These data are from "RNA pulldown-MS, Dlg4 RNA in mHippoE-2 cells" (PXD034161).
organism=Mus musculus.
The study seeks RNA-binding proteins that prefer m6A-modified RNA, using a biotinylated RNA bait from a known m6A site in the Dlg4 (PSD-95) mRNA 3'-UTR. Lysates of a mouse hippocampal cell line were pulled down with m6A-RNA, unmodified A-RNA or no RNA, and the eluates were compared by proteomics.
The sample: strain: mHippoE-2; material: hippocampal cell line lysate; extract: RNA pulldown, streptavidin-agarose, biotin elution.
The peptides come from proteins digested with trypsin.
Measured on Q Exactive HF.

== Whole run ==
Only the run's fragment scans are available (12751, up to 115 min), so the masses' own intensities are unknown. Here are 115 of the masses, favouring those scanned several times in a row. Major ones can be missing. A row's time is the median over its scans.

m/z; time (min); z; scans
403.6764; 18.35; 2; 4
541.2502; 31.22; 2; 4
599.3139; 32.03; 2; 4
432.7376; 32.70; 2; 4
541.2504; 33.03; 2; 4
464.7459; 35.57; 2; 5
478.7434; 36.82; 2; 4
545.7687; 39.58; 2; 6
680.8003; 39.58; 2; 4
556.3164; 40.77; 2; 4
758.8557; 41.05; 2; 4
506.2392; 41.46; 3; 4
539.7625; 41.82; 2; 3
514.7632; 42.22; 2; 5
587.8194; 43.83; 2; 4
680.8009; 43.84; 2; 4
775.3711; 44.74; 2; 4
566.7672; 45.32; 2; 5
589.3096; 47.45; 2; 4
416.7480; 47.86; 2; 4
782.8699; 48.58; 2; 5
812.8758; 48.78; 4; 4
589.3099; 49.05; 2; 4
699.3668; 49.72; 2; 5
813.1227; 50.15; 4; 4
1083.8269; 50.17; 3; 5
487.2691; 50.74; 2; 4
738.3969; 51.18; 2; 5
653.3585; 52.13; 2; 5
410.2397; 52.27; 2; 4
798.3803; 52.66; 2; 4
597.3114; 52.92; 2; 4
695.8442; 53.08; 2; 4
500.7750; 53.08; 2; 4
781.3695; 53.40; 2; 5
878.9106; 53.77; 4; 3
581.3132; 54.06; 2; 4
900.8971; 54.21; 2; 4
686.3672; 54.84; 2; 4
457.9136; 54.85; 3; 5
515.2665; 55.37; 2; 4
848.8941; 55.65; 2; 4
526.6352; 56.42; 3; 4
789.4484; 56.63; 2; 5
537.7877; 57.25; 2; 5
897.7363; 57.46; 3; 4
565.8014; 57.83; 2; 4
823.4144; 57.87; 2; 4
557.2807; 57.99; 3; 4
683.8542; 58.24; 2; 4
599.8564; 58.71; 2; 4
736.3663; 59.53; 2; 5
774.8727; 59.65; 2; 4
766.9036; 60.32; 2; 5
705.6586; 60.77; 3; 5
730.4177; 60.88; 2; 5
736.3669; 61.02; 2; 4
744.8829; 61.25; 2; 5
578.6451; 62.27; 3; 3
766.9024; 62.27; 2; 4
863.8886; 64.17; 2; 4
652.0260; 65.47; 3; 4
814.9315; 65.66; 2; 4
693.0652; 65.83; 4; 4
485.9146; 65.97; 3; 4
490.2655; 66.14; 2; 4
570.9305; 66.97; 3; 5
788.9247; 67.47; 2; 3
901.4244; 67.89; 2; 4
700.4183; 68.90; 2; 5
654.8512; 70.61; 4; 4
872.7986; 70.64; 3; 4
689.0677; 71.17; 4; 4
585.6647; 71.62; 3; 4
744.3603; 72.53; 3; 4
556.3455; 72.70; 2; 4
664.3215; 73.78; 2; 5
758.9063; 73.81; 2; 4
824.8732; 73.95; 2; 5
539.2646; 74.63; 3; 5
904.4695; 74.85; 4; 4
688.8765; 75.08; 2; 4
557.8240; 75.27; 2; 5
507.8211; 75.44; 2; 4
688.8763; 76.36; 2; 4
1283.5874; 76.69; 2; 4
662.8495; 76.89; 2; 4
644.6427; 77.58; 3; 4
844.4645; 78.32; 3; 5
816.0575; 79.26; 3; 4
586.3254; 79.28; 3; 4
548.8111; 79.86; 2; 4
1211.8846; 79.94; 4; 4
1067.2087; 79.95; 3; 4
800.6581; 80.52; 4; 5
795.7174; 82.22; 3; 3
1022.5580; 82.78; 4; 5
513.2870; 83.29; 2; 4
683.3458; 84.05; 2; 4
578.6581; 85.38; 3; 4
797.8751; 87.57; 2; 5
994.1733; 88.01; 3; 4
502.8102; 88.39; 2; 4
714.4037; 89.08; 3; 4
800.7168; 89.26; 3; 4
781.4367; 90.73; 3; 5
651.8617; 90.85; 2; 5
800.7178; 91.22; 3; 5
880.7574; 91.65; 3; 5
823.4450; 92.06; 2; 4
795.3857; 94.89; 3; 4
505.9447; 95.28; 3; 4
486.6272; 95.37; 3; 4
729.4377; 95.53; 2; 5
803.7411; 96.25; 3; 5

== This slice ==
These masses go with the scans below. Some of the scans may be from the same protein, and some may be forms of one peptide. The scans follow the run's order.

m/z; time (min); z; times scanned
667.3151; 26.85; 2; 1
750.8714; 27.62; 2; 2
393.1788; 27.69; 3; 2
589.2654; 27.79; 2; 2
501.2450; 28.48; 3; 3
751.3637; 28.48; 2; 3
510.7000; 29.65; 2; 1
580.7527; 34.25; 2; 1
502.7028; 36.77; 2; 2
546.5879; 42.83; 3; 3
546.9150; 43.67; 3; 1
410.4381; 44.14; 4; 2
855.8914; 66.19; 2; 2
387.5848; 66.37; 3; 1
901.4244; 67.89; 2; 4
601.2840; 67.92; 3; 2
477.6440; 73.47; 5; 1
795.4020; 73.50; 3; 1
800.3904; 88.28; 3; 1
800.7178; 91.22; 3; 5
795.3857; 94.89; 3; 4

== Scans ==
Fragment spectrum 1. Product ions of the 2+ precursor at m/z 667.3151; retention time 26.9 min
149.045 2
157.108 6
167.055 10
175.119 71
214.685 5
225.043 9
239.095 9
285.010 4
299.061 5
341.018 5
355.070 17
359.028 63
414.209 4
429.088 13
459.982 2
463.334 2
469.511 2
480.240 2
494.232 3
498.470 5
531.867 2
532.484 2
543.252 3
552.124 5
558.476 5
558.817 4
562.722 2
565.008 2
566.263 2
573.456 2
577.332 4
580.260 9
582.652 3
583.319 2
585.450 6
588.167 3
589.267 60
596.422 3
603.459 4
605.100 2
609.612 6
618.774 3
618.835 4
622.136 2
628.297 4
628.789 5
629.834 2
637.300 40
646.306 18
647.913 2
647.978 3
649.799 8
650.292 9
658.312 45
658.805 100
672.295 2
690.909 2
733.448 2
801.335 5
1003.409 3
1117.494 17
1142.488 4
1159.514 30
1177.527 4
Annotation: 175.119 y1 +R; 1177.527 y9; 589.267 y9++; 414.209 b3 +RQE; 543.252 b4 +E; 672.295 b5 +E; 801.335 b6 +E; 1003.409 b8 +AM; 1159.514 b9 +R; 580.260 b9++; 157.108 y1-H2O; 1142.488 b9-NH3; 658.312 parent-H2O++; 658.805 parent-NH3++
Sequence: RQEEEEAMRR
How sure: near certain
Lower-ranked matches: n/a

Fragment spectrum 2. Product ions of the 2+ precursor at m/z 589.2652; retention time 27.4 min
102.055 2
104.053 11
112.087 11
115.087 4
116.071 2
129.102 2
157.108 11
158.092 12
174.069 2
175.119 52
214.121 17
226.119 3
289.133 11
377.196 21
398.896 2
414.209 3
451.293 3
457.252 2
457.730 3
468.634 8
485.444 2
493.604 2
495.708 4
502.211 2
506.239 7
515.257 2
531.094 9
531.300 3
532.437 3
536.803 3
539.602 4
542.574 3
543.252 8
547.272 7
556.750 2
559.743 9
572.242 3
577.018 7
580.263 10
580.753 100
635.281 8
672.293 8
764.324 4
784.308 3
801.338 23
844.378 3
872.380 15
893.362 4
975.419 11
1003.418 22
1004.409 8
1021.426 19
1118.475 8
Relative to scan 1, this peptide measures about 156.10 Da lighter. Recurring here: scan 1's b3, b4, b5, b6, b8 and y1. Moved by the same mass, divided by the ion's charge: scan 1's b9++ to 502.211 (b8++ here), y9 to 1021.426 (y8 here).
Annotation: 175.119 y1 +R; 377.196 y3 +AM; 506.239 y4 +E; 635.281 y5 +E; 764.324 y6 +E; 893.362 y7 +E; 1021.426 y8 +Q; 414.209 b3 +RQE; 543.252 b4 +E; 672.293 b5 +E; 801.338 b6 +E; 872.380 b7 +A; 1003.418 b8 +M; 502.211 b8++; 157.108 y1-H2O; 158.092 y1-NH3; 289.133 y2-NH3; 784.308 b6-NH3; 515.257 a4; 844.378 a7; 975.419 a8; 580.263 parent-H2O++; 580.753 parent-NH3++; 102.055 immonium E; 104.053 immonium M; 112.087 immonium R-NH3
Sequence: RQEEEEAMR
How sure: near certain
Lower-ranked matches: n/a

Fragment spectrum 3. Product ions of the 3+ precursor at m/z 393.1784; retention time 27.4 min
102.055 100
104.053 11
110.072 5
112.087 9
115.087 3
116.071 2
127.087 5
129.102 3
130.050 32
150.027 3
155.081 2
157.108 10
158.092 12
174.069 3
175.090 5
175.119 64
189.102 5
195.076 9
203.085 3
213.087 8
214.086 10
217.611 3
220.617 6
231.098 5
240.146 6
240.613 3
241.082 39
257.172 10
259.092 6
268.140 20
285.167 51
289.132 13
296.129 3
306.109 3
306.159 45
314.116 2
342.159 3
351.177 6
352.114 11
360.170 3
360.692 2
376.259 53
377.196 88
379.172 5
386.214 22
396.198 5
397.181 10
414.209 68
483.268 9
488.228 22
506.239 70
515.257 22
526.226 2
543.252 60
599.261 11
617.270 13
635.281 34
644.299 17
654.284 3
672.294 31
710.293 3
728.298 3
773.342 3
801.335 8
Same neutral mass as scan 2, in a different charge state and at about the same time. Shared peaks include scan 2's b3, b4, b5, b6, y1, y3, y4 and y5.
Annotation: 175.119 y1 +R; 306.159 y2 +M; 377.196 y3 +A; 189.102 y3++; 506.239 y4 +E; 635.281 y5 +E; 285.167 b2 +RQ; 414.209 b3 +E; 543.252 b4 +E; 672.294 b5 +E; 801.335 b6 +E; 157.108 y1-H2O; 158.092 y1-NH3; 289.132 y2-NH3; 360.170 y3-NH3; 488.228 y4-H2O; 617.270 y5-H2O; 268.140 b2-NH3; 396.198 b3-H2O; 397.181 b3-NH3; 526.226 b4-NH3; 654.284 b5-H2O; 257.172 a2; 386.214 a3; 515.257 a4; 644.299 a5; 773.342 a6; 175.090 int. AM-CO; 203.085 int. AM; 231.098 int. EE-CO; 241.082 int. EE-H2O; 259.092 int. EE; 102.055 immonium E; 104.053 immonium M; 112.087 immonium R-NH3
Sequence: RQEEEEAMR
How sure: near certain
Lower-ranked matches: n/a

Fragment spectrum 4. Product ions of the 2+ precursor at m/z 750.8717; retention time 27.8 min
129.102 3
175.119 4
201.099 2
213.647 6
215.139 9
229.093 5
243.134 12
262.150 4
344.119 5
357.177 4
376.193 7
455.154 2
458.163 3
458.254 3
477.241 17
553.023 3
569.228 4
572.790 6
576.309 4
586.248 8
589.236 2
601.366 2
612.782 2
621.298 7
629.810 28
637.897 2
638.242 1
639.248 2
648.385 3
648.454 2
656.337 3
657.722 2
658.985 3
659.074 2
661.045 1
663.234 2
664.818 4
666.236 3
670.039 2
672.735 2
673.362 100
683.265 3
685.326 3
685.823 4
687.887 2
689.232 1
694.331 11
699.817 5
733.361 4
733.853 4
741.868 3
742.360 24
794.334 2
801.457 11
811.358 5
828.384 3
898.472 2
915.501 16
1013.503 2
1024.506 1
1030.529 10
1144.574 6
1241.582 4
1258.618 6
Annotation: 175.119 y1 +R; 262.150 y2 +S; 376.193 y3 +N; 477.241 y4 +T; 576.309 y5 +V; 673.362 y6 +P; 801.457 y7 +K; 915.501 y8 +N; 458.254 y8++; 1030.529 y9 +D; 1144.574 y10 +N; 572.790 y10++; 1258.618 y11 +N; 629.810 y11++; 694.331 y12++ +E; 243.134 b2 +LE; 357.177 b3 +N; 586.248 b5 +ND; 828.384 b7 +NK; 1024.506 b9 +PV; 656.337 y6-NH3; 898.472 y8-NH3; 1013.503 y9-NH3; 1241.582 y11-NH3; 621.298 y11-NH3++; 685.326 y12-H2O++; 685.823 y12-NH3++; 683.265 b6-NH3; 811.358 b7-NH3; 215.139 a2; 741.868 parent-H2O++; 742.360 parent-NH3++; 201.099 int. NN-CO; 229.093 int. NN; 344.119 int. NND; 458.163 int. NNDN
Sequence: LENNDNKPVTNSR
How sure: near certain
Lower-ranked matches: n/a

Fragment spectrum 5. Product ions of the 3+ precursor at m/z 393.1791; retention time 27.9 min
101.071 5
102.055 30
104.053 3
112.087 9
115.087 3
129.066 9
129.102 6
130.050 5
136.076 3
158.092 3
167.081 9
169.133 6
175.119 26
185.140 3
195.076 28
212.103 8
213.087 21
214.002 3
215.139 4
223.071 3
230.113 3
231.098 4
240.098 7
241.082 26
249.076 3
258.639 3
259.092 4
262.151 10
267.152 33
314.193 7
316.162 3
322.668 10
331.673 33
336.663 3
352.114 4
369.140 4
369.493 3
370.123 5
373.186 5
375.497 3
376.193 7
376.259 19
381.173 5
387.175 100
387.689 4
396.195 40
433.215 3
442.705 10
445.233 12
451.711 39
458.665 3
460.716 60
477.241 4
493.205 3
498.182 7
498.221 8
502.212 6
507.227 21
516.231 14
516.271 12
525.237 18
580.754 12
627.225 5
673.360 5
Annotation: 175.119 y1 +R; 267.152 y4++ +AMR; 331.673 y5++ +E; 396.195 y6++ +E; 460.716 y7++ +E; 525.237 y8++ +E; 502.212 b8++; 158.092 y1-NH3; 314.193 y2-NH3; 445.233 y3-NH3; 516.271 y4-NH3; 258.639 y4-NH3++; 322.668 y5-H2O++; 451.711 y7-H2O++; 516.231 y8-H2O++; 240.098 b2-H2O; 241.082 b2-NH3; 369.140 b3-H2O; 370.123 b3-NH3; 498.182 b4-H2O; 627.225 b5-H2O; 493.205 b8-H2O++; 101.071 a1; 230.113 a2; 387.175 parent-H2O+++; 231.098 int. EE-CO; 259.092 int. EE; 102.055 immonium E; 104.053 immonium M; 112.087 immonium R-NH3
Sequence: QEEEEAMRR
How sure: near certain
Lower-ranked matches: n/a

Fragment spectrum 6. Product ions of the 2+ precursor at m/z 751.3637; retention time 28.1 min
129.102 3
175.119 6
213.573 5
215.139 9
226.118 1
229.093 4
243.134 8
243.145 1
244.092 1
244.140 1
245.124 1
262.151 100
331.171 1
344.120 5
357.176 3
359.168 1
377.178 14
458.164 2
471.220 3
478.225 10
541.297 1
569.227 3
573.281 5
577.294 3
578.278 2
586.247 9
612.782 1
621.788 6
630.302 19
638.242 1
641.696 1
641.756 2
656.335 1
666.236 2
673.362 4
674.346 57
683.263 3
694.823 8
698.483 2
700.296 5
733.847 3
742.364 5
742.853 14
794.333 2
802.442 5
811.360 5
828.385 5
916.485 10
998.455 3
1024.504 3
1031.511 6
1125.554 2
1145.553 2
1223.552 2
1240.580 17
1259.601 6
Compared with scan 4, the neutral mass is about 0.98 Da heavier. Recurring here: that scan's b2, b3, b5, b7, b9, y1 and y2. Shifted by that mass: scan 4's y3 to 377.178, y4 to 478.225, y5 to 577.294, y6 to 674.346, y7 to 802.442.
Annotation: 175.119 y1 +R; 262.151 y2 +S; 377.178 y3 +N[Deamidated]; 478.225 y4 +T; 577.294 y5 +V; 674.346 y6 +P; 802.442 y7 +K; 916.485 y8 +N; 1031.511 y9 +D; 1145.553 y10 +N; 573.281 y10++; 1259.601 y11 +N; 630.302 y11++; 694.823 y12++ +E; 243.134 b2 +LE; 357.176 b3 +N; 471.220 b4 +N; 586.247 b5 +D; 700.296 b6 +N; 828.385 b7 +K; 1024.504 b9 +PV; 1125.554 b10 +T; 1240.580 b11 +N[Deamidated]; 244.140 y2-H2O; 245.124 y2-NH3; 359.168 y3-H2O; 656.335 y6-H2O; 621.788 y11-NH3++; 683.263 b6-NH3; 811.360 b7-NH3; 1223.552 b11-NH3; 215.139 a2; 742.364 parent-H2O++; 742.853 parent-NH3++; 229.093 int. NN; 243.145 int. NK; 244.092 int. EN; 344.120 int. NND; 458.164 int. NNDN
Sequence: LENNDNKPVTN[Deamidated]SR
How sure: near certain
Lower-ranked matches: n/a

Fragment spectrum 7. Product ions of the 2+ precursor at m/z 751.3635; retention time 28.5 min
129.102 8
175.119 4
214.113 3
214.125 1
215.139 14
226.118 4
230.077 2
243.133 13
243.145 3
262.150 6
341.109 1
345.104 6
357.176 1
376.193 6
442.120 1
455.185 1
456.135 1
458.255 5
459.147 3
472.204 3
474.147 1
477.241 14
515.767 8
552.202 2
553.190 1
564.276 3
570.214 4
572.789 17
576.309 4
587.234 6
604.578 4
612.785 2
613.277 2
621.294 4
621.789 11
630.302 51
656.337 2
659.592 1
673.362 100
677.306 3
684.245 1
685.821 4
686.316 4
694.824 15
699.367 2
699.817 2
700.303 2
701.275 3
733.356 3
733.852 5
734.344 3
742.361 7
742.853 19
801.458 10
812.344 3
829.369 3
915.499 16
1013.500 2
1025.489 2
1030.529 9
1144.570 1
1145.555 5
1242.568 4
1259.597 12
The same precursor as scan 6 and at about the same time. A modification may sit on another residue here, which would move the fragments between the two sites. Recurring here: scan 6's b2, b3, y1, y2, y10, y11, y11++ and y12++.
Annotation: 175.119 y1 +R; 262.150 y2 +S; 376.193 y3 +N; 477.241 y4 +T; 576.309 y5 +V; 673.362 y6 +P; 801.458 y7 +K; 915.499 y8 +N; 458.255 y8++; 1030.529 y9 +D; 515.767 y9++; 1145.555 y10 +N[Deamidated]; 1259.597 y11 +N; 630.302 y11++; 694.824 y12++ +E; 243.133 b2 +LE; 357.176 b3 +N; 472.204 b4 +N[Deamidated]; 587.234 b5 +D; 701.275 b6 +N; 829.369 b7 +K; 1025.489 b9 +PV; 656.337 y6-NH3; 1013.500 y9-NH3; 564.276 y10-H2O++; 1242.568 y11-NH3; 621.294 y11-H2O++; 621.789 y11-NH3++; 685.821 y12-H2O++; 686.316 y12-NH3++; 684.245 b6-NH3; 812.344 b7-NH3; 215.139 a2; 742.361 parent-H2O++; 742.853 parent-NH3++; 230.077 int. NN[Deamidated]; 243.145 int. NK; 345.104 int. NN[Deamidated]D; 459.147 int. NN[Deamidated]DN; 474.147 int. ENN[Deamidated]D
Sequence: LENN[Deamidated]DNKPVTNSR
How sure: very likely
Lower-ranked matches: LEN[Deamidated]NDNKPVTNSR [long shot]
The doubt is over which residue is modified.

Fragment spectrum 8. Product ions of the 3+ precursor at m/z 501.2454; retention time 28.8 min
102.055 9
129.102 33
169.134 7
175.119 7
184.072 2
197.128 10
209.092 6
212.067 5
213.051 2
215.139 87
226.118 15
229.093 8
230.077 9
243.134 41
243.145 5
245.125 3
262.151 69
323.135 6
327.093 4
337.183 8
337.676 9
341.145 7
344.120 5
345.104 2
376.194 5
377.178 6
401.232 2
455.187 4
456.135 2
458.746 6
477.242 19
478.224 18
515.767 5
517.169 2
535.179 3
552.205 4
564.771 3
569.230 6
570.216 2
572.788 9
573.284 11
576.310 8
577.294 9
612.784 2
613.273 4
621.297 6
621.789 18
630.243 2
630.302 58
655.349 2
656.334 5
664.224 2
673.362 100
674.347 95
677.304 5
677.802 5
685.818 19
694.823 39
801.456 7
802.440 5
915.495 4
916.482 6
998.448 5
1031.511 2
The same neutral mass as scan 6, at another charge. A modification may sit on another residue here, which would move the fragments between the two sites. Recurring here: that scan's b2, y1, y2, y8, y9, y10++, y11++ and y12++.
Annotation: 175.119 y1 +R; 262.151 y2 +S; 376.194 y3 +N; 477.242 y4 +T; 576.310 y5 +V; 673.362 y6 +P; 337.183 y6++; 801.456 y7 +K; 401.232 y7++; 916.482 y8 +N[Deamidated]; 458.746 y8++; 1031.511 y9 +D; 573.284 y10++ +N; 630.302 y11++ +N; 694.823 y12++ +E; 243.134 b2 +LE; 245.125 y2-NH3; 655.349 y6-H2O; 656.334 y6-NH3; 564.771 y10-NH3++; 621.297 y11-H2O++; 621.789 y11-NH3++; 685.818 y12-H2O++; 215.139 a2; 169.134 int. PV-CO; 197.128 int. PV; 229.093 int. NN; 230.077 int. ND; 344.120 int. NND; 345.104 int. NDN[Deamidated]; 102.055 immonium E
Sequence: LENNDN[Deamidated]KPVTNSR
How sure: likely
Lower-ranked matches: LENNDNKPVTN[Deamidated]SR [long shot]; LEN[Deamidated]NDNKPVTNSR [long shot]
The doubt is over which residue is modified.

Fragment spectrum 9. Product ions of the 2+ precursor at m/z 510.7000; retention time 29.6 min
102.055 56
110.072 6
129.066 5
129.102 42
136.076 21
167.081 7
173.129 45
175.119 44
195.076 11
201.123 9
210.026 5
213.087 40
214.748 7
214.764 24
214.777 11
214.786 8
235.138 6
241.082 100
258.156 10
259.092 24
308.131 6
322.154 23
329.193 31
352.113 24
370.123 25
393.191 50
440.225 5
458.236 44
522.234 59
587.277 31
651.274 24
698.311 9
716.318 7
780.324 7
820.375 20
Annotation: 175.119 y1 +R; 322.154 y2 +M[Oxidation]; 393.191 y3 +A; 522.234 y4 +E; 651.274 y5 +E; 780.324 y6 +E; 241.082 b2 +[Gln->pyro-Glu]-QE; 370.123 b3 +E; 258.156 y2-CH4SO; 329.193 y3-CH4SO; 458.236 y4-CH4SO; 587.277 y5-CH4SO; 716.318 y6-CH4SO; 352.113 b3-H2O; 213.087 a2; 259.092 int. EE; 102.055 immonium E
Sequence: [Gln->pyro-Glu]-QEEEEAM[Oxidation]R
How sure: near certain
Lower-ranked matches: n/a

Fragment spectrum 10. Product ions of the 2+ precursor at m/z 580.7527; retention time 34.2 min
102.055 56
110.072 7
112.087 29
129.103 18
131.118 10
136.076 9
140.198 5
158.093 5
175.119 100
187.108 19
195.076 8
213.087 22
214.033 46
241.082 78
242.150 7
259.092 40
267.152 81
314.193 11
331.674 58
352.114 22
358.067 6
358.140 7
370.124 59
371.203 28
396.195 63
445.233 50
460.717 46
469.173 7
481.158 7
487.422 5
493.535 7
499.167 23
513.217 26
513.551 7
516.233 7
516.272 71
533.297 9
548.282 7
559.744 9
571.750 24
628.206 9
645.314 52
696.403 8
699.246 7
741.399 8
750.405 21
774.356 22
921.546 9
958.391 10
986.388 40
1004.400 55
Compared with scan 5, the neutral mass is about 17.02 Da lighter. Shared peaks include scan 5's y1, y4++, y5++, y6++ and y7++.
Annotation: 175.119 y1 +R; 533.297 y4 +AMR; 267.152 y4++; 331.674 y5++ +E; 396.195 y6++ +E; 460.717 y7++ +E; 241.082 b2 +[Gln->pyro-Glu]-QE; 370.124 b3 +E; 499.167 b4 +E; 628.206 b5 +E; 699.246 b6 +A; 986.388 b8 +MR; 158.093 y1-NH3; 314.193 y2-NH3; 445.233 y3-NH3; 516.272 y4-NH3; 645.314 y5-NH3; 774.356 y6-NH3; 516.233 y8-H2O++; 352.114 b3-H2O; 481.158 b4-H2O; 213.087 a2; 958.391 a8; 571.750 parent-H2O++; 259.092 int. EE; 102.055 immonium E; 112.087 immonium R-NH3
Sequence: [Gln->pyro-Glu]-QEEEEAMRR
How sure: near certain
Lower-ranked matches: n/a

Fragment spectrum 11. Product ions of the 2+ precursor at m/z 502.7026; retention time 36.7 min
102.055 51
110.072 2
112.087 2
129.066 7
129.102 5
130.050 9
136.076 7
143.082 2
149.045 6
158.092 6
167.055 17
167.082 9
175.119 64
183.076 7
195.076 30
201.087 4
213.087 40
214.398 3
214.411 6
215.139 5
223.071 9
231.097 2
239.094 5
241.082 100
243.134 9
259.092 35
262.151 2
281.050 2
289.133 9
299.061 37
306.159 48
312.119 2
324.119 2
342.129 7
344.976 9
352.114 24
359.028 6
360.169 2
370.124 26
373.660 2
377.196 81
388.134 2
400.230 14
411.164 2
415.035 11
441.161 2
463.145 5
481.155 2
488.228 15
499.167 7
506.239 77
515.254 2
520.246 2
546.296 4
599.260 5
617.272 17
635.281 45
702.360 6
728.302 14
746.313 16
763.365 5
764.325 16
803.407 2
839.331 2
Relative to scan 9, this peptide measures about 15.99 Da lighter. Shared peaks include scan 9's b2, b3 and y1. Shifted by that mass: that scan's y2 to 306.159, y3 to 377.196, y4 to 506.239, y5 to 635.281, y6 to 764.325.
Annotation: 175.119 y1 +R; 306.159 y2 +M; 377.196 y3 +A; 506.239 y4 +E; 635.281 y5 +E; 764.325 y6 +E; 241.082 b2 +[Gln->pyro-Glu]-QE; 370.124 b3 +E; 499.167 b4 +E; 158.092 y1-NH3; 289.133 y2-NH3; 360.169 y3-NH3; 488.228 y4-H2O; 617.272 y5-H2O; 746.313 y6-H2O; 373.660 y6-H2O++; 223.071 b2-H2O; 352.114 b3-H2O; 481.155 b4-H2O; 213.087 a2; 342.129 a3; 183.076 int. EA-H2O; 201.087 int. EA; 231.097 int. EE-CO; 259.092 int. EE; 388.134 int. EEE; 102.055 immonium E; 112.087 immonium R-NH3
Sequence: [Gln->pyro-Glu]-QEEEEAMR
How sure: near certain
Lower-ranked matches: n/a

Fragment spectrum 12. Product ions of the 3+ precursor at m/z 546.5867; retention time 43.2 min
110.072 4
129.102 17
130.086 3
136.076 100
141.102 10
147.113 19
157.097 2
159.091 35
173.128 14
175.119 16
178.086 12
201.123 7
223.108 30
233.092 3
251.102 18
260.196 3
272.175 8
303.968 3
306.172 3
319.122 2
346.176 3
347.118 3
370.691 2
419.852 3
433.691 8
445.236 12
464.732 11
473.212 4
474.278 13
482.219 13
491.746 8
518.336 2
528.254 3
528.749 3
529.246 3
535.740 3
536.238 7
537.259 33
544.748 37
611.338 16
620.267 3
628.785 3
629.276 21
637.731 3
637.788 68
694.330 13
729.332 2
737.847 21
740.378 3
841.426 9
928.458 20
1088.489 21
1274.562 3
Annotation: 175.119 y1 +R; 474.278 y4 +GNK; 611.338 y5 +H; 306.172 y5++; 740.378 y6 +E; 370.691 y6++; 841.426 y7 +T; 928.458 y8 +S; 464.732 y8++; 1088.489 y9 +C[Carbamidomethyl]; 544.748 y9++; 1274.562 y10 +W; 637.788 y10++; 694.330 y11++ +I; 737.847 y12++ +S; 251.102 b2 +YS; 535.740 y9-H2O++; 536.238 y9-NH3++; 628.785 y10-H2O++; 629.276 y10-NH3++; 729.332 y12-NH3++; 233.092 b2-H2O; 346.176 b3-H2O; 223.108 a2; 173.128 int. SI-CO; 201.123 int. SI; 319.122 int. WC[Carbamidomethyl]-CO; 347.118 int. WC[Carbamidomethyl]; 110.072 immonium H; 136.076 immonium Y; 159.091 immonium W
Sequence: YSIWC[Carbamidomethyl]STEHGNKR
How sure: near certain
Lower-ranked matches: n/a

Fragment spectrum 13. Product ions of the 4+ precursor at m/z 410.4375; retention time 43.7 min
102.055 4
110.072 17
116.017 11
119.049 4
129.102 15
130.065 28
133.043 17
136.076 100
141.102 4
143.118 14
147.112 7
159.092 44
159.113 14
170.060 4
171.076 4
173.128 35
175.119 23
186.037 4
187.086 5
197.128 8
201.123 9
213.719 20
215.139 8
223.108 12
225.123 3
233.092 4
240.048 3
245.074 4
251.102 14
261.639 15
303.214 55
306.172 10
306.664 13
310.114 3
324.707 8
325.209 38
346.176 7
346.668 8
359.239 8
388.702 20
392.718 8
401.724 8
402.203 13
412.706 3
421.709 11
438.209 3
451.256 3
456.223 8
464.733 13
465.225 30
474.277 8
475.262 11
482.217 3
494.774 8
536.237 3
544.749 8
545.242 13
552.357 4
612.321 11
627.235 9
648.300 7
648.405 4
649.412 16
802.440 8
Against scan 12, the neutral mass is about 0.98 Da heavier. Shared peaks include that scan's b2 and y1. Moved by the same mass, divided by the ion's charge: scan 12's y4 to 475.262, y5 to 612.321, y5++ to 306.664, y8++ to 465.225, y9++ to 545.242.
Annotation: 175.119 y1 +R; 303.214 y2 +K; 475.262 y4 +GN[Deamidated]; 159.092 y4+++; 612.321 y5 +H; 306.664 y5++; 421.709 y7++ +TE; 465.225 y8++ +S; 545.242 y9++ +C[Carbamidomethyl]; 251.102 b2 +YS; 412.706 y7-H2O++; 456.223 y8-H2O++; 536.237 y9-H2O++; 233.092 b2-H2O; 346.176 b3-H2O; 223.108 a2; 173.128 int. SI-CO; 201.123 int. SI; 310.114 int. HGN[Deamidated]; 438.209 int. HGN[Deamidated]K; 102.055 immonium E; 110.072 immonium H; 133.043 immonium C(cam); 136.076 immonium Y
Sequence: YSIWC[Carbamidomethyl]STEHGN[Deamidated]KR
How sure: near certain
Lower-ranked matches: n/a

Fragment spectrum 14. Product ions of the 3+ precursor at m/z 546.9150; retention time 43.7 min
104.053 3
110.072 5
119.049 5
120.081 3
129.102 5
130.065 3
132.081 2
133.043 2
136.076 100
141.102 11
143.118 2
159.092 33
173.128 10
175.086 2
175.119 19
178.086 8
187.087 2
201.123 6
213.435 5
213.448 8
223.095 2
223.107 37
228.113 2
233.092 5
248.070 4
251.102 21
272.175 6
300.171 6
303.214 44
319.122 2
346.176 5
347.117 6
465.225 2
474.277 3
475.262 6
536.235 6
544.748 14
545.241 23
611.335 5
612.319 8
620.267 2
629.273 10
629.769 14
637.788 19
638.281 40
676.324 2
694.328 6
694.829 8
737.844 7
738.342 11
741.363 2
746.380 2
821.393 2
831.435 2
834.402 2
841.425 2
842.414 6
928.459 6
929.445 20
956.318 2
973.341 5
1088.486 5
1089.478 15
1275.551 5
The same neutral mass as scan 13, at another charge and at about the same time. The peaks in common include scan 13's b2, y1, y2, y4, y5, y8++ and y9++.
Annotation: 175.119 y1 +R; 303.214 y2 +K; 475.262 y4 +GN[Deamidated]; 612.319 y5 +H; 741.363 y6 +E; 842.414 y7 +T; 929.445 y8 +S; 465.225 y8++; 1089.478 y9 +C[Carbamidomethyl]; 545.241 y9++; 1275.551 y10 +W; 638.281 y10++; 694.829 y11++ +I; 738.342 y12++ +S; 251.102 b2 +YS; 536.235 y9-H2O++; 629.273 y10-H2O++; 629.769 y10-NH3++; 233.092 b2-H2O; 346.176 b3-H2O; 223.107 a2; 173.128 int. SI-CO; 201.123 int. SI; 248.070 int. C[Carbamidomethyl]S; 272.175 int. IW-CO; 300.171 int. IW; 319.122 int. WC[Carbamidomethyl]-CO; 347.117 int. WC[Carbamidomethyl]; 110.072 immonium H; 133.043 immonium C(cam); 136.076 immonium Y; 159.092 immonium W
Sequence: YSIWC[Carbamidomethyl]STEHGN[Deamidated]KR
How sure: near certain
Lower-ranked matches: n/a

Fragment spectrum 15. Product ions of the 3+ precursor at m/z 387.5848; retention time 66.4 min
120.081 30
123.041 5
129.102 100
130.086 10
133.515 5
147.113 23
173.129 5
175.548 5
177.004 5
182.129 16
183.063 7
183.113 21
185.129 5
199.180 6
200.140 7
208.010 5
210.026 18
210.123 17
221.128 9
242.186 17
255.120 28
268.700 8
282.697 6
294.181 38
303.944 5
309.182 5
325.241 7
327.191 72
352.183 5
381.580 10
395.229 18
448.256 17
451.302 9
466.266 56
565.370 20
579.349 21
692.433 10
Annotation: 147.113 y1 +K; 294.181 y2 +F; 395.229 y3 +T; 466.266 y4 +A; 579.349 y5 +I; 692.433 y6 +I; 129.102 y1-H2O; 130.086 y1-NH3; 448.256 y4-H2O; 210.123 b2-H2O; 451.302 b4-H2O; 565.370 b5-NH3; 282.697 b5-H2O++; 200.140 a2; 381.580 parent-H2O+++; 185.129 int. IA; 242.186 int. LK; 120.081 immonium F
Sequence: QVLKIIATFK
How sure: near certain
Lower-ranked matches: n/a

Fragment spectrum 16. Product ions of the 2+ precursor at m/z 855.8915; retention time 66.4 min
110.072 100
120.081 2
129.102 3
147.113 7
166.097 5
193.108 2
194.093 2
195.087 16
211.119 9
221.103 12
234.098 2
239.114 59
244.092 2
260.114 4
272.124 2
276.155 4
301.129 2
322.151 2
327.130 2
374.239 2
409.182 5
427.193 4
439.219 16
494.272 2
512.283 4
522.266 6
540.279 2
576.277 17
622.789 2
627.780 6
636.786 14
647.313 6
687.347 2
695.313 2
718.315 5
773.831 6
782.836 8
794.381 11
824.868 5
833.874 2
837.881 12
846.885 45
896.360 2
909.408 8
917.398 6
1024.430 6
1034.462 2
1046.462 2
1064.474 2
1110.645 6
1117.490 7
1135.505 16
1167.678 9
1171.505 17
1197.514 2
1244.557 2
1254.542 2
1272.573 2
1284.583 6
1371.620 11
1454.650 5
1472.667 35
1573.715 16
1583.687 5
Annotation: 147.113 y1 +K; 276.155 y2 +E; 439.219 y3 +Y; 576.277 y4 +H; 647.313 y5 +A; 794.381 y6 +F; 909.408 y7 +D; 1024.430 y8 +D; 1171.505 y9 +F; 1284.583 y10 +I; 1371.620 y11 +S; 1472.667 y12 +T; 1573.715 y13 +T; 239.114 b2 +HT; 427.193 b4 +TS; 540.279 b5 +I; 687.347 b6 +F; 917.398 b8 +DD; 1064.474 b9 +F; 1135.505 b10 +A; 1272.573 b11 +H; 636.786 b11++; 718.315 b12++ +Y; 782.836 b13++ +E; 129.102 y1-H2O; 1454.650 y12-H2O; 221.103 b2-H2O; 322.151 b3-H2O; 409.182 b4-H2O; 522.266 b5-H2O; 1046.462 b9-H2O; 1117.490 b10-H2O; 1254.542 b11-H2O; 627.780 b11-H2O++; 773.831 b13-H2O++; 211.119 a2; 512.283 a5; 846.885 parent-H2O++; 301.129 int. HY; 110.072 immonium H; 120.081 immonium F
Sequence: HTTSIFDDFAHYEK
How sure: near certain
Lower-ranked matches: n/a

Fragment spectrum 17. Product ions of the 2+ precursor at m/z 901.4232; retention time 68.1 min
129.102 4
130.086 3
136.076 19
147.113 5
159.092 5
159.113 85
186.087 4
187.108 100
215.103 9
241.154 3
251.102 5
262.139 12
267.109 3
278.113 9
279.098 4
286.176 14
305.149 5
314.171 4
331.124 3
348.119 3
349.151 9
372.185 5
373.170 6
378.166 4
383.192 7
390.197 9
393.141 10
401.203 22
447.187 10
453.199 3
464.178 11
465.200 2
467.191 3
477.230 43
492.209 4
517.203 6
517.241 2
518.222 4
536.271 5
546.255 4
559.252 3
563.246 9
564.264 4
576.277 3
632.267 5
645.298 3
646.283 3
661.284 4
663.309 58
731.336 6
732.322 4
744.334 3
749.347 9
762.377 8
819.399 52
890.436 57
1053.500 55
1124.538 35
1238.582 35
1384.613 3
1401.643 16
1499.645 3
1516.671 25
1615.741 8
Annotation: 147.113 y1 +K; 262.139 y2 +D; 390.197 y3 +Q; 477.230 y4 +S; 663.309 y5 +W; 762.377 y6 +V; 819.399 y7 +G; 890.436 y8 +A; 1053.500 y9 +Y; 1124.538 y10 +A; 1238.582 y11 +N; 1401.643 y12 +Y; 1516.671 y13 +D; 1615.741 y14 +V; 187.108 b2 +SV; 286.176 b3 +V; 401.203 b4 +D; 564.264 b5 +Y; 749.347 b7 +NA; 129.102 y1-H2O; 130.086 y1-NH3; 372.185 y3-H2O; 373.170 y3-NH3; 645.298 y5-H2O; 646.283 y5-NH3; 1384.613 y12-NH3; 1499.645 y13-NH3; 383.192 b4-H2O; 546.255 b5-H2O; 661.284 b6-NH3; 731.336 b7-H2O; 732.322 b7-NH3; 159.113 a2; 536.271 a5; 186.087 int. NA; 215.103 int. VD; 251.102 int. DY-CO; 278.113 int. YN; 279.098 int. DY; 314.171 int. VVD; 331.124 int. SQD; 349.151 int. YNA; 378.166 int. VDY; 393.141 int. DYN; 464.178 int. DYNA; 492.209 int. VDYN; 517.203 int. WSQD; 136.076 immonium Y; 159.092 immonium W
Sequence: SVVDYNAYAGVWSQDK
How sure: near certain
Lower-ranked matches: n/a

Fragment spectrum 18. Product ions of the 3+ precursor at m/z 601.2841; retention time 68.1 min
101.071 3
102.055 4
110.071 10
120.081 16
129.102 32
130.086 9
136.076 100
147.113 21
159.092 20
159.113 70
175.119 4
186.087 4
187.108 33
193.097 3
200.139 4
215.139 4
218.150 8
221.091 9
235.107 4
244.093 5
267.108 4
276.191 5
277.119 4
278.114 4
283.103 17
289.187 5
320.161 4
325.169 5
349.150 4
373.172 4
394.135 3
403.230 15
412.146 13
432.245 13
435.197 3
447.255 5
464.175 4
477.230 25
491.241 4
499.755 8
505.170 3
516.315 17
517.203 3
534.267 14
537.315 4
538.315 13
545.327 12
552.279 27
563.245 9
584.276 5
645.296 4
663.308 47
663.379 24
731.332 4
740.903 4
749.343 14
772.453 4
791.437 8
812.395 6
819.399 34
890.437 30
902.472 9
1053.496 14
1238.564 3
Same neutral mass as scan 17, at another charge and at about the same time. Recurring here: that scan's b2, b7, y1, y4, y5, y7, y8 and y9.
Annotation: 147.113 y1 +K; 477.230 y4 +SQD; 663.308 y5 +W; 819.399 y7 +GV; 890.437 y8 +A; 1053.496 y9 +Y; 187.108 b2 +SV; 749.343 b7; 129.102 y1-H2O; 130.086 y1-NH3; 373.172 y3-NH3; 645.296 y5-H2O; 731.332 b7-H2O; 159.113 a2; 186.087 int. NA; 235.107 int. AY; 244.093 int. QD; 278.114 int. YN; 349.150 int. YNA; 464.175 int. DYNA; 517.203 int. WSQD; 101.071 immonium Q; 136.076 immonium Y; 159.092 immonium W
Sequence: SVVDYNAYAGVWSQDK
How sure: near certain
Lower-ranked matches: n/a

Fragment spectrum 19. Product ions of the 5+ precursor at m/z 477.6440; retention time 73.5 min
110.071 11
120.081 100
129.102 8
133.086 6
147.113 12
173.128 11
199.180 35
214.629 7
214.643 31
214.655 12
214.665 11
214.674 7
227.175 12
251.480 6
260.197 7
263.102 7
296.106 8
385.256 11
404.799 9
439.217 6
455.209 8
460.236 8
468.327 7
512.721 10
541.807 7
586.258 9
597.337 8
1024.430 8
Compared with scan 16, this peptide measures about 673.42 Da heavier. The peaks in common include scan 16's y1, y3 and y8.
Annotation: 147.113 y1 +K; 439.217 y3 +YE; 455.209 y7++; 1024.430 y8 +D; 512.721 y8++; 586.258 y9++ +F; 227.175 b2 +II; 129.102 y1-H2O; 541.807 b10-H2O++; 199.180 a2; 263.102 int. FD; 110.071 immonium H; 120.081 immonium F
Sequence: IIATFKHTTSIFDDFAHYEK
How sure: very likely
Lower-ranked matches: n/a

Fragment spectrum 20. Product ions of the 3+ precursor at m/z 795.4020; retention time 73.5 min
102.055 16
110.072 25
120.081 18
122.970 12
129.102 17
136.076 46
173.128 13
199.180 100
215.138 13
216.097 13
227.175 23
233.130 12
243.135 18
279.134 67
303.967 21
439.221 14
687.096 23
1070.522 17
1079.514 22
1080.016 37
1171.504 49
Annotation: 439.221 y3 +YEK; 1171.504 y9; 1079.514 y18++; 227.175 b2 +II; 129.102 y1-H2O; 1070.522 y18-H2O++; 199.180 a2; 102.055 immonium E; 110.072 immonium H; 120.081 immonium F; 136.076 immonium Y; 1080.016 y18++ M+1
Sequence: IIATFKHTTSIFDDFAHYEK
How sure: toss-up
Lower-ranked matches: n/a

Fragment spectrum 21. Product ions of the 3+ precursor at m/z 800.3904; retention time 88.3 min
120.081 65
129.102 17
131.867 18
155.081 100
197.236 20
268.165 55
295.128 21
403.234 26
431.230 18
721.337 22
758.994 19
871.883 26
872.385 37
Annotation: 871.883 y16++; 155.081 b2 +GP; 268.165 b3 +L; 431.230 b4 +Y; 129.102 y1-H2O; 403.234 a4; 120.081 immonium F; 872.385 y16++ M+1
Sequence: GPLYLLFSVNGSGHFC[Carbamidomethyl]GVAEM[Oxidation]K
How sure: toss-up
Lower-ranked matches: n/a

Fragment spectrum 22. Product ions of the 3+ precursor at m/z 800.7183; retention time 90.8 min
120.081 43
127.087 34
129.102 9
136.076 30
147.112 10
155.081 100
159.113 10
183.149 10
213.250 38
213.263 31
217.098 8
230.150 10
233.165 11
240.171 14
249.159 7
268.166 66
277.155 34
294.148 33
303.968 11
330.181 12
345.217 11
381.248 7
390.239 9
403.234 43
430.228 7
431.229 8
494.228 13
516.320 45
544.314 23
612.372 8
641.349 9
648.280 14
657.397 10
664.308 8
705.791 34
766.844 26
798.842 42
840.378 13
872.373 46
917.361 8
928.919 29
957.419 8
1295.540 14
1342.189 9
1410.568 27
Annotation: 147.112 y1 +K; 294.148 y2 +M[Oxidation]; 494.228 y4 +AE; 957.419 y8; 1295.540 y12; 648.280 y12++; 1410.568 y13 +N[Deamidated]; 705.791 y13++; 798.842 y15++ +SV; 872.373 y16++ +F; 928.919 y17++ +L; 155.081 b2 +GP; 268.166 b3 +L; 431.229 b4 +Y; 544.314 b5 +L; 657.397 b6 +L; 129.102 y1-H2O; 230.150 y2-CH4SO; 430.228 y4-CH4SO; 766.844 y15-CH4SO++; 840.378 y16-CH4SO++; 127.087 a2; 240.171 a3; 403.234 a4; 516.320 a5; 249.159 int. LY-CO; 277.155 int. LY; 390.239 int. LYL; 120.081 immonium F; 136.076 immonium Y
Sequence: GPLYLLFSVN[Deamidated]GSGHFC[Carbamidomethyl]GVAEM[Oxidation]K
How sure: near certain
Lower-ranked matches: n/a

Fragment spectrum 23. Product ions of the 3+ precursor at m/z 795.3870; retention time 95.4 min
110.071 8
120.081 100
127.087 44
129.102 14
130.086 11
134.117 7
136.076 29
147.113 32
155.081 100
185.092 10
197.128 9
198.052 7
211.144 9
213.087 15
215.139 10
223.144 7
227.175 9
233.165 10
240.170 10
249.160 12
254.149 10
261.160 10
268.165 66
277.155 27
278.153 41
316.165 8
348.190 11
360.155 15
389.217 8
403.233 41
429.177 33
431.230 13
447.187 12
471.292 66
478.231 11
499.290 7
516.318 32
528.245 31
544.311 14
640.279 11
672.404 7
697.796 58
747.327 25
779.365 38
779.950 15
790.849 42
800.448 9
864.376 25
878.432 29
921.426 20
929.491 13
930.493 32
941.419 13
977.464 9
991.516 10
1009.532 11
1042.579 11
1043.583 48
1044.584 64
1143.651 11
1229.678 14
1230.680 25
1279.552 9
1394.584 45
Against scan 22, the neutral mass is about 15.99 Da lighter. The peaks in common include scan 22's b2, b3, b4, b5 and y1. Moved by the same mass, divided by the ion's charge: that scan's y2 to 278.153, y4 to 478.231, y8 to 941.419, y12 to 1279.552, y12++ to 640.279.
Annotation: 147.113 y1 +K; 278.153 y2 +M; 478.231 y4 +AE; 941.419 y8; 1279.552 y12; 640.279 y12++; 1394.584 y13 +N[Deamidated]; 697.796 y13++; 747.327 y14++ +V; 790.849 y15++ +S; 864.376 y16++ +F; 977.464 y18++ +LL; 155.081 b2 +GP; 268.165 b3 +L; 431.230 b4 +Y; 544.311 b5 +L; 129.102 y1-H2O; 130.086 y1-NH3; 127.087 a2; 240.170 a3; 403.233 a4; 516.318 a5; 211.144 int. PL; 227.175 int. LL; 233.165 int. LF-CO; 249.160 int. LY-CO; 261.160 int. LF; 277.155 int. LY; 348.190 int. LFS; 110.071 immonium H; 120.081 immonium F; 136.076 immonium Y
Sequence: GPLYLLFSVN[Deamidated]GSGHFC[Carbamidomethyl]GVAEMK
How sure: near certain
Lower-ranked matches: n/a

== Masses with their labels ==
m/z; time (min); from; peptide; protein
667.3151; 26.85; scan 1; RQEEEEAMRR; Ythdf3
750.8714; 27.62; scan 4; LENNDNKPVTNSR; Ythdf3 (or a close relative)
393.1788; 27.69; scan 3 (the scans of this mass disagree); RQEEEEAMR; Ythdf3
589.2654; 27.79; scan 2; RQEEEEAMR; Ythdf3
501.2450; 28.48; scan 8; LENNDN[Deamidated]KPVTNSR (site uncertain); Ythdf3 (or a close relative)
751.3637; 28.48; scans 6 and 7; LENNDNKPVTN[Deamidated]SR; Ythdf3 (or a close relative)
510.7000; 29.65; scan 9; [Gln->pyro-Glu]-QEEEEAM[Oxidation]R; Ythdf3
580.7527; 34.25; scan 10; [Gln->pyro-Glu]-QEEEEAMRR; Ythdf3
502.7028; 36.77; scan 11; [Gln->pyro-Glu]-QEEEEAMR; Ythdf3
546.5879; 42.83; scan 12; YSIWC[Carbamidomethyl]STEHGNKR; Ythdf3 (or a close relative)
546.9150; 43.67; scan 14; YSIWC[Carbamidomethyl]STEHGN[Deamidated]KR; Ythdf3 (or a close relative)
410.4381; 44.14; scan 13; YSIWC[Carbamidomethyl]STEHGN[Deamidated]KR; Ythdf3 (or a close relative)
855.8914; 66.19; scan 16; HTTSIFDDFAHYEK; Ythdf3
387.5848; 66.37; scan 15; QVLKIIATFK; Ythdf3
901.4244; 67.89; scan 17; SVVDYNAYAGVWSQDK; Ythdf3
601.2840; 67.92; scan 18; SVVDYNAYAGVWSQDK; Ythdf3
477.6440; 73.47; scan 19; IIATFKHTTSIFDDFAHYEK; Ythdf3
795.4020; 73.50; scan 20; IIATFKHTTSIFDDFAHYEK (uncertain); Ythdf3, if the peptide is right
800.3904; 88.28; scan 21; GPLYLLFSVNGSGHFC[Carbamidomethyl]GVAEM[Oxidation]K (uncertain); Ythdf3, if the peptide is right
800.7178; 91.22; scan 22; GPLYLLFSVN[Deamidated]GSGHFC[Carbamidomethyl]GVAEM[Oxidation]K; Ythdf3
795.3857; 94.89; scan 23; GPLYLLFSVN[Deamidated]GSGHFC[Carbamidomethyl]GVAEMK; Ythdf3

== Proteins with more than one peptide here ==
- Scans 1, 2, 3, 4, 5, 6, 7, 8, 9, 10, 11, 12, 13, 14, 15, 16, 17, 18, 19, 22 and 23: 11 peptides of YTH domain-containing family protein 3 (Ythdf3, Q8BYK6). These scans cover residues 435-447, 459-496, 521-533 and 545-578 of its 585 residues. 2 of the peptides could also come from a close relative. Scans 20 and 21 may belong here too.